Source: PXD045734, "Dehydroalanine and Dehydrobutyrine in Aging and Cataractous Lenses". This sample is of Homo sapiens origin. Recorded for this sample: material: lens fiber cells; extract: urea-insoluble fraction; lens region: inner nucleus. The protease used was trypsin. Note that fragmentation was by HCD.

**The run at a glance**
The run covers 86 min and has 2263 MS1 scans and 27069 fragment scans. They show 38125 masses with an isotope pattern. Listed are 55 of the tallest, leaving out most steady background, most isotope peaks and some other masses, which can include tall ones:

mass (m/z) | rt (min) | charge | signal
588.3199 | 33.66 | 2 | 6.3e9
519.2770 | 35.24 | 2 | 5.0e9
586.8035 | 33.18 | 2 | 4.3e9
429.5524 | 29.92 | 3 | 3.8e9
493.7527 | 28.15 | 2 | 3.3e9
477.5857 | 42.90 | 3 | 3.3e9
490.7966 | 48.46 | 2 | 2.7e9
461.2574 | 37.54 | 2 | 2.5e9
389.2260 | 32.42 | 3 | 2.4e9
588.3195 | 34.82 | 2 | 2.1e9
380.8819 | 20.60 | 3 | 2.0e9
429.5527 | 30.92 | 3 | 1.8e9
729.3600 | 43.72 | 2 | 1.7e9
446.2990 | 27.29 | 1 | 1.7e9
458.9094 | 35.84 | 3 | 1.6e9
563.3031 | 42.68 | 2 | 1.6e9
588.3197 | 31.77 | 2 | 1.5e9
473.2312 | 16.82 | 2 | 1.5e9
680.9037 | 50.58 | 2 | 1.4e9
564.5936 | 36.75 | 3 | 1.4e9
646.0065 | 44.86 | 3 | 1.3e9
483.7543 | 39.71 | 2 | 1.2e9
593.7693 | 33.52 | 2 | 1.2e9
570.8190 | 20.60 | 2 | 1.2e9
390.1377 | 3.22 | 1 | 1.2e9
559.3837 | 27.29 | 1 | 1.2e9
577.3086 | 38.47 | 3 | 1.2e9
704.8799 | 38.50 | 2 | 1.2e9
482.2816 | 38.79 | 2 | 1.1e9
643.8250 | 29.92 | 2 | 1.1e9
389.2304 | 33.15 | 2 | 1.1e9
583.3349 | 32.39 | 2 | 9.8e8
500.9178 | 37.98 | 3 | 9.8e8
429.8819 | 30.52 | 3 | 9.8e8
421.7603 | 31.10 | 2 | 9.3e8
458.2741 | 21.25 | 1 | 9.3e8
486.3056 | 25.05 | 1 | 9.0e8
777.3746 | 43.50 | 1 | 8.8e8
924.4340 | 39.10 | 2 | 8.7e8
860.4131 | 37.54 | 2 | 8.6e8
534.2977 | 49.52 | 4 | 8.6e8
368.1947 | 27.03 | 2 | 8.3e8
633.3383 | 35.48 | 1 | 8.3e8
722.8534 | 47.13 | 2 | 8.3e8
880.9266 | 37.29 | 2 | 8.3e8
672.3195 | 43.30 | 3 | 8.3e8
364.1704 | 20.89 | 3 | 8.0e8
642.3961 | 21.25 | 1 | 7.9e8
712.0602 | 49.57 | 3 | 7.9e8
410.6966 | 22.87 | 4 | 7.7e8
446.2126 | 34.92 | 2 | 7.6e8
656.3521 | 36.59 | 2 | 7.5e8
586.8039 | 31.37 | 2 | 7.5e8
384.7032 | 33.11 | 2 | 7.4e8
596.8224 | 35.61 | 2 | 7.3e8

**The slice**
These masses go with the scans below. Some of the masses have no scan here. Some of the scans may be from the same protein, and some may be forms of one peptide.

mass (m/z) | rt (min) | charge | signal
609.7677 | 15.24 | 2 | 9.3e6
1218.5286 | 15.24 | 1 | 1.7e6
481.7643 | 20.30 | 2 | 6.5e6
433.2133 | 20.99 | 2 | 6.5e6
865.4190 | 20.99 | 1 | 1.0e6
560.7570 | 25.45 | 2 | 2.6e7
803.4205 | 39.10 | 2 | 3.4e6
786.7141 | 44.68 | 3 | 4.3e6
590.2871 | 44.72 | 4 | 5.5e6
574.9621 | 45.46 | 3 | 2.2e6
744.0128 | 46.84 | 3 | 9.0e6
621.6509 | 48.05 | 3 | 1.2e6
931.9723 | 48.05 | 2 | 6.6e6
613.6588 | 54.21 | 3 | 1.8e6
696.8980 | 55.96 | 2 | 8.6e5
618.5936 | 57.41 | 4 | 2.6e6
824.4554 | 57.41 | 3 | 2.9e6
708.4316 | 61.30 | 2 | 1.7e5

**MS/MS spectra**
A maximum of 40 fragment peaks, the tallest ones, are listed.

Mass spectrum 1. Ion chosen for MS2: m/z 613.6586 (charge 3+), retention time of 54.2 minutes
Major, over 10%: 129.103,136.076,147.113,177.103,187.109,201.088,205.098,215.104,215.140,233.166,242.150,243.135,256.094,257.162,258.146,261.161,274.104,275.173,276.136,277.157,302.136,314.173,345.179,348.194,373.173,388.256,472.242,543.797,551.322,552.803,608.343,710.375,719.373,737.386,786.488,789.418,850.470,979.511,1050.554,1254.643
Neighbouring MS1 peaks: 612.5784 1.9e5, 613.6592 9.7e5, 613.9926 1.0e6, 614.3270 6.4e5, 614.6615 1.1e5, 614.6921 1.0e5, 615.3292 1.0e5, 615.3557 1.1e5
ID: ASDVVLGFAELEGYLQK, probability 99%
Matched peaks: y1-H2O = 129.103, immonium Y = 136.076, y1 = 147.113, int. GF-CO = 177.103, int. DV-CO = 187.109, int. AE = 201.088, int. GF = 205.098, int. DV = 215.104, int. EL-CO = 215.140, int. LQ = 242.150, int. EL = 243.135, b3-H2O = 256.094, y2-H2O = 257.162, y2-NH3 = 258.146, b3 = 274.104, y2 = 275.173, int. GFA = 276.136, int. YL = 277.157, int. SDV = 302.136, int. DVV = 314.173, a4 = 345.179, b4 = 373.173, y3 = 388.256, b5 = 472.242, y4 = 551.322, y5 = 608.343, y6-H2O = 719.373, y6 = 737.386, b8 = 789.418, y7 = 850.470, y8 = 979.511, y9 = 1050.554, y11 = 1254.643

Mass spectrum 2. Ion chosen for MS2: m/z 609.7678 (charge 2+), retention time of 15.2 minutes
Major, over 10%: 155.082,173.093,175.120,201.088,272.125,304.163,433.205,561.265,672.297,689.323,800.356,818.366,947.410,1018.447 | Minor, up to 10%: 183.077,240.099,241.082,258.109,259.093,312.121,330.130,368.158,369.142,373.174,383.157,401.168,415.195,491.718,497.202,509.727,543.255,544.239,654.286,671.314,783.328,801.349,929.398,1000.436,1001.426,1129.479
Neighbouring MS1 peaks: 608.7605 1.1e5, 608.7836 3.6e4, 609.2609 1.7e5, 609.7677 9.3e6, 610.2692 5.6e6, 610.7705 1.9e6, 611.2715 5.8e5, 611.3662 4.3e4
ID: AEASSDPGAEER, probability 99%
Matched peaks: int. PG = 155.082, a2 = 173.093, y1 = 175.120, b2-H2O = 183.077, b2 = 201.088, int. GAE-H2O = 240.099, int. EE-H2O = 241.082, int. GAE = 258.109, int. EE = 259.093, b3 = 272.125, y2 = 304.163, int. AEE-H2O = 312.121, int. AEE = 330.130, y3-H2O = 415.195, y3 = 433.205, y10^2 = 509.727, y5-H2O = 543.255, y5-NH3 = 544.239, y5 = 561.265, y9-H2O = 929.398, y9 = 947.410, y10-H2O = 1000.436, y10-NH3 = 1001.426, y10 = 1018.447, y11-H2O = 1129.479

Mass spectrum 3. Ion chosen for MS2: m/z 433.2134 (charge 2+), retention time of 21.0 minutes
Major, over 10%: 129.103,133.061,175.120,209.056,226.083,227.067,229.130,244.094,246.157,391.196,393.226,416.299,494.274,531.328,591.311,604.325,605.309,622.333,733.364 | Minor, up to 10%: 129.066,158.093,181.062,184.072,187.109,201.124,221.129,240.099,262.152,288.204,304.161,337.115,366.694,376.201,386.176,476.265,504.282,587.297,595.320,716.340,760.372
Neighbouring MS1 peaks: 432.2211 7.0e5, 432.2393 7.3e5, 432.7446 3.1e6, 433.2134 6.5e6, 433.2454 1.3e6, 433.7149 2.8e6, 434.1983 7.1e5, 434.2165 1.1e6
ID: DQQTFAR, probability 99%
Matched peaks: y1-NH3 = 158.093, y1 = 175.120, b2-H2O = 226.083, b2-NH3 = 227.067, y2-NH3 = 229.130, b2 = 244.094, y2 = 246.157, y6-H2O^2 = 366.694, y3-NH3 = 376.201, y3 = 393.226, y4-H2O = 476.265, y4 = 494.274, y5-H2O = 604.325, y5-NH3 = 605.309, y5 = 622.333, y6-NH3 = 733.364

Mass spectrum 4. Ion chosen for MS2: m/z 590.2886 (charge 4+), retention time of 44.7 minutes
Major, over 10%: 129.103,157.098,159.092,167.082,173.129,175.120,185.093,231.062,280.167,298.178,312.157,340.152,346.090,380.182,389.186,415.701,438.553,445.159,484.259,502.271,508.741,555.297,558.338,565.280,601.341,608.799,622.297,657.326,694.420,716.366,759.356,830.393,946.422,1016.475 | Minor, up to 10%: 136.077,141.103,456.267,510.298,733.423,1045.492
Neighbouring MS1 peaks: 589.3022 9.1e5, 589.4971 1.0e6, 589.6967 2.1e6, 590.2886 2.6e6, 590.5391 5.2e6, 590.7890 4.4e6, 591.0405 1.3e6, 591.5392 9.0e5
ID: KMEIVDDDVPSLWAHGFQDR, probability 99%
Matched peaks: int. PS-CO = 157.098, immonium W = 159.092, int. PS-H2O = 167.082, y1 = 175.120, int. PS = 185.093, int. DD = 231.062, int. PSL-H2O = 280.167, int. PSL = 298.178, int. DVP = 312.157, int. DDD = 346.090, y6^2 = 380.182, b3 = 389.186, y7^2 = 415.701, y11^3 = 438.553, int. VDDD = 445.159, b4-H2O = 484.259, b4 = 502.271, y8^2 = 508.741, int. PSLWA = 555.297, y4 = 565.280, b5 = 601.341, y10^2 = 608.799, y5 = 622.297, y11^2 = 657.326, b6 = 716.366, y6 = 759.356, y7 = 830.393, b8 = 946.422, y8 = 1016.475, b9 = 1045.492

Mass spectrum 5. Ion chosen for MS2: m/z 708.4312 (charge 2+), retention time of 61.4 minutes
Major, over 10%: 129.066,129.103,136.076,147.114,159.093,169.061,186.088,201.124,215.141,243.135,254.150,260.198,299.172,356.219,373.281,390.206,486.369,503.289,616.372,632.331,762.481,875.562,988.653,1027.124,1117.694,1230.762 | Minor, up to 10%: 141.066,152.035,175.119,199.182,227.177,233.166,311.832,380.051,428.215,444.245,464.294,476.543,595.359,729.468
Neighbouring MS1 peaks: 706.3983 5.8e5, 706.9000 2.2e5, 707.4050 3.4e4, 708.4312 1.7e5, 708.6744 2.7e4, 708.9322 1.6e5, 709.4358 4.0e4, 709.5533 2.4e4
ID: GQLEILEFLLLK, probability 99%
Matched peaks: y1-H2O = 129.103, y1 = 147.114, b2-NH3 = 169.061, b2 = 186.088, int. IL-CO = 199.182, int. LE-CO = 215.141, int. IL = 227.177, int. LE = 243.135, y2 = 260.198, b3 = 299.172, int. LEI = 356.219, y3 = 373.281, int. LEF = 390.206, b4 = 428.215, y4 = 486.369, int. ILEF = 503.289, y6 = 762.481, y7 = 875.562, y8 = 988.653, y9 = 1117.694, y10 = 1230.762

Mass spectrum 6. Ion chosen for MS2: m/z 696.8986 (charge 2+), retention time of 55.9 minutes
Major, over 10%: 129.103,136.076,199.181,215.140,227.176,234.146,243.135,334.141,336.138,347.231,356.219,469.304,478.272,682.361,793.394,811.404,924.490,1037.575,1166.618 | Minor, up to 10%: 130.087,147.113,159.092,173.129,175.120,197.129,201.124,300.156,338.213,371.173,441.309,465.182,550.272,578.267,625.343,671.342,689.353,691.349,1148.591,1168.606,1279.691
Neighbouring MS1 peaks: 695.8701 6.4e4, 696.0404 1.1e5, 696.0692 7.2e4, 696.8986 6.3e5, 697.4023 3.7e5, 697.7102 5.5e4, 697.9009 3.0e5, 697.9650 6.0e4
ID: LLELIEGFMLSK, probability 99%
Matched peaks: y1-H2O = 129.103, y1-NH3 = 130.087, y1 = 147.113, int. LS-CO = 173.129, a2 = 199.181, int. LS = 201.124, int. LE-CO = 215.140, b2 = 227.176, y2 = 234.146, int. LE = 243.135, int. IEG = 300.156, int. EGF = 334.141, int. GFM = 336.138, b3-H2O = 338.213, y3 = 347.231, b3 = 356.219, a4 = 441.309, int. EGFM = 465.182, b4 = 469.304, y4 = 478.272, y5 = 625.343, y6 = 682.361, y7-H2O = 793.394, y7 = 811.404, y8 = 924.490, y9 = 1037.575, y10 = 1166.618, y11 = 1279.691

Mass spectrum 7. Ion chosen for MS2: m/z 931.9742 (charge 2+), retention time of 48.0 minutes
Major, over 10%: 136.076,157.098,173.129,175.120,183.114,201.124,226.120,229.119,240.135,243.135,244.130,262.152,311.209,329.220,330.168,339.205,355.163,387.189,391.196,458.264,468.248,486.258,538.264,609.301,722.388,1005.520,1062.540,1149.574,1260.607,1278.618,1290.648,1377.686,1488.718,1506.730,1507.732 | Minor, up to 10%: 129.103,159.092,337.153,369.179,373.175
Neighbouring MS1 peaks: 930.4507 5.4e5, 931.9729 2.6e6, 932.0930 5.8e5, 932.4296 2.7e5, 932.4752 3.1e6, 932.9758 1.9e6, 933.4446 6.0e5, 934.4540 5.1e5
ID: VGSIQ[Deamidated]VESGPWLAFESR, probability 99%
Matched peaks: a2 = 129.103, b2 = 157.098, immonium W = 159.092, int. SI-CO = 173.129, y1 = 175.120, int. SI-H2O = 183.114, int. SI = 201.124, b3-H2O = 226.120, int. Q[Deamidated]V = 229.119, int. IQ[Deamidated] = 243.135, b3 = 244.130, y2 = 262.152, int. SIQ[Deamidated] = 330.168, b4-H2O = 339.205, int. VESG = 373.175, int. GSIQ[Deamidated] = 387.189, y3 = 391.196, a5 = 458.264, b5-H2O = 468.248, b5 = 486.258, y4 = 538.264, y5 = 609.301, y6 = 722.388, y8 = 1005.520, y9 = 1062.540, y10 = 1149.574, y11-H2O = 1260.607, y11 = 1278.618, y12 = 1377.686, y13-H2O = 1488.718, y13 = 1506.730, y13 isotope = 1507.732

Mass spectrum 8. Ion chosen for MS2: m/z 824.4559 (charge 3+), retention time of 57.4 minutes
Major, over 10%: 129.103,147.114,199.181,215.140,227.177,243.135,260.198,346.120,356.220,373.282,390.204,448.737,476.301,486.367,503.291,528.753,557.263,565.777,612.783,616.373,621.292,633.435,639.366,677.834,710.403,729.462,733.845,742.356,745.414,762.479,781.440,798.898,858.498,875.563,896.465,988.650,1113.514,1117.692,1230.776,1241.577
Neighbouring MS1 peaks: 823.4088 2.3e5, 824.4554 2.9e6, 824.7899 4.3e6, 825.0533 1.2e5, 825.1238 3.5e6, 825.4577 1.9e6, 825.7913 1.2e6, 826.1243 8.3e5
Against scan 5, the neutral mass is about 1055.50 Da heavier. Shared peaks include that scan's y2, y3, y4, y6, y7, y8, y9 and y10. Shifted by that mass: scan 5's b2 to 1241.577 (b11 here).
ID: KPLHYAADC[Carbamidomethyl]GQLEILEFLLLK, probability 99%
Matched peaks: y1-H2O = 129.103, y1 = 147.114, int. IL-CO = 199.181, int. LE-CO = 215.140, int. IL = 227.177, int. LE = 243.135, y2 = 260.198, int. C[Carbamidomethyl]GQ = 346.120, int. LEI = 356.220, y3 = 373.282, int. LEF = 390.204, b8^2 = 448.737, b4 = 476.301, y4 = 486.367, int. ILEF = 503.291, b9^2 = 528.753, b10^2 = 557.263, b11-NH3^2 = 612.783, b11^2 = 621.292, y5 = 633.435, b5 = 639.366, b12^2 = 677.834, b6 = 710.403, b13-NH3^2 = 733.845, b13^2 = 742.356, y6 = 762.479, b7 = 781.440, b14^2 = 798.898, y7 = 875.563, b8 = 896.465, y8 = 988.650, b10 = 1113.514, y9 = 1117.692, y10 = 1230.776, b11 = 1241.577

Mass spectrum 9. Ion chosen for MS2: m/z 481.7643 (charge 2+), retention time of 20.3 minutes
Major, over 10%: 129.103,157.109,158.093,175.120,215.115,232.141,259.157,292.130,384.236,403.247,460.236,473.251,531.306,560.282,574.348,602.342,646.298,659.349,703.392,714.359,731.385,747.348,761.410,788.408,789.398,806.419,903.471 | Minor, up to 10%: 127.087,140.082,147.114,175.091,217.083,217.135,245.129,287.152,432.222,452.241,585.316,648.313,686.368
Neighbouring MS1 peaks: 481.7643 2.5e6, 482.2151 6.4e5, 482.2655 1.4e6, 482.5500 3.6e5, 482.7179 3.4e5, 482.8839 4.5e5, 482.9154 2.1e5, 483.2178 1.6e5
ID: RFVQAEGR, probability 99%
Matched peaks: y1-H2O = 157.109, y1-NH3 = 158.093, y1 = 175.120, y2-NH3 = 215.115, y2 = 232.141, b2-NH3 = 287.152, b3 = 403.247, y4 = 432.222, p-NH3^2 = 473.251, b4 = 531.306, y5 = 560.282, a5 = 574.348, b5-NH3 = 585.316, b5 = 602.342, y6 = 659.349, a6 = 703.392, b6-NH3 = 714.359, b6 = 731.385, b7 = 788.408, y7-NH3 = 789.398, y7 = 806.419

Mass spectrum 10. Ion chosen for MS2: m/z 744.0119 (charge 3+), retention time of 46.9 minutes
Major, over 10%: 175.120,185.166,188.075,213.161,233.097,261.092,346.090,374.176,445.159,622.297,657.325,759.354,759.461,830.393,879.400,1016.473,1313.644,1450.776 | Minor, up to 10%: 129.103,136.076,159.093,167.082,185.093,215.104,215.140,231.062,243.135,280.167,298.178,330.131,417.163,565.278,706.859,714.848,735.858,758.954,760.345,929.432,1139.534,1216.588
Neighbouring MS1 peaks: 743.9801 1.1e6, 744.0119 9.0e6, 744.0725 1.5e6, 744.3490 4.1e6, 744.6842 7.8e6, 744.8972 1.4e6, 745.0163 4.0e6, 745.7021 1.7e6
Compared with scan 4, the neutral mass is about 128.11 Da lighter. The peaks in common include that scan's y1, y4, y5, y6, y7, y8 and y11^2.
ID: MEIVDDDVPSLWAHGFQDR, probability 90%
Matched peaks: immonium W = 159.093, int. PS-H2O = 167.082, y1 = 175.120, int. PS = 185.093, int. IV-CO = 185.166, int. IV = 213.161, int. VD = 215.104, int. EI-CO = 215.140, int. DD = 231.062, a2 = 233.097, int. EI = 243.135, b2 = 261.092, int. PSL-H2O = 280.167, int. PSL = 298.178, int. VDD = 330.131, int. DDD = 346.090, b3 = 374.176, int. VDDD = 445.159, y4 = 565.278, y5 = 622.297, y11^2 = 657.325, y12^2 = 706.859, y6 = 759.354, y7 = 830.393, y15^2 = 879.400, y8 = 1016.473, y10 = 1216.588, y11 = 1313.644

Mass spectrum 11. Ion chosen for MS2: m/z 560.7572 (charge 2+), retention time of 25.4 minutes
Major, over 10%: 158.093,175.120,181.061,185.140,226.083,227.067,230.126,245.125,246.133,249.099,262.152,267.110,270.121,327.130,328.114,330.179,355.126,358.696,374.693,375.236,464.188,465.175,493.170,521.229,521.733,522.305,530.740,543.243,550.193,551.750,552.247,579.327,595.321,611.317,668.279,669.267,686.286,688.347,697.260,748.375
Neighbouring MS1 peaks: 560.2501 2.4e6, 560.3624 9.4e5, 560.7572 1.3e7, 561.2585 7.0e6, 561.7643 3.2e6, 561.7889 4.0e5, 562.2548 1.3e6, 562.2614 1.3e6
ID: QDEH[Oxidation]GYISR, probability 35%
Matched peaks: y1-NH3 = 158.093, y1 = 175.120, b2-H2O = 226.083, b2-NH3 = 227.067, y2-NH3 = 245.125, y2 = 262.152, b3-H2O = 355.126, y6^2 = 374.693, y3 = 375.236, p-H2O^2 = 551.750, p-NH3^2 = 552.247, y5 = 595.321, y6 = 748.375

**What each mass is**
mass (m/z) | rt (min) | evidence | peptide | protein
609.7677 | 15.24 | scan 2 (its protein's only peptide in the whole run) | AEASSDPGAEER | LSP1 (rests on one peptide)
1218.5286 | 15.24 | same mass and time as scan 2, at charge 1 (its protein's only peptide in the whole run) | AEASSDPGAEER | LSP1 (rests on one peptide)
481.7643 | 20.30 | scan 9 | RFVQAEGR | TRADD
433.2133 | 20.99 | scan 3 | DQQTFAR | TRADD
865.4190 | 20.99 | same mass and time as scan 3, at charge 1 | DQQTFAR | TRADD
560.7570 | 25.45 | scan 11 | QDEH[Oxidation]GYISR (only a guess) | HSPB1, if the peptide is right
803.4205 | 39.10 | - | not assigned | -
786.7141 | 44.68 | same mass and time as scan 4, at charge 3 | KMEIVDDDVPSLWAHGFQDR | CRYBB3
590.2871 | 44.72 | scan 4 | KMEIVDDDVPSLWAHGFQDR | CRYBB3
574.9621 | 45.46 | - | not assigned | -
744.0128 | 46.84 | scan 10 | MEIVDDDVPSLWAHGFQDR | CRYBB3
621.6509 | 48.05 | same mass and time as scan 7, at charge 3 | VGSIQ[Deamidated]VESGPWLAFESR | CRYBB3
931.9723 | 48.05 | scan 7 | VGSIQ[Deamidated]VESGPWLAFESR | CRYBB3
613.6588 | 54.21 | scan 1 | ASDVVLGFAELEGYLQK | GALM
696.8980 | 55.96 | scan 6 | LLELIEGFMLSK | ASMTL
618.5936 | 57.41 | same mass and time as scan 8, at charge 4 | KPLHYAADC[Carbamidomethyl]GQLEILEFLLLK | MTPN
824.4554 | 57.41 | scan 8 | KPLHYAADC[Carbamidomethyl]GQLEILEFLLLK | MTPN
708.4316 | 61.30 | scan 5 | GQLEILEFLLLK | MTPN

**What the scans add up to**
- Scans 3 and 9: 2 peptides of Tumor necrosis factor receptor type 1-associated DEATH domain protein (TRADD, Q15628). These scans cover residues 218-224 and 271-278 of its 312 residues.
- Scans 4, 7 and 10: 3 peptides of Beta-crystallin B3 (CRYBB3, P26998). These scans cover residues 56-72 and 128-147 of its 211 residues.
- Scans 5 and 8: 2 peptides of Myotrophin (MTPN, P58546). These scans cover residues 37-57 of its 118 residues.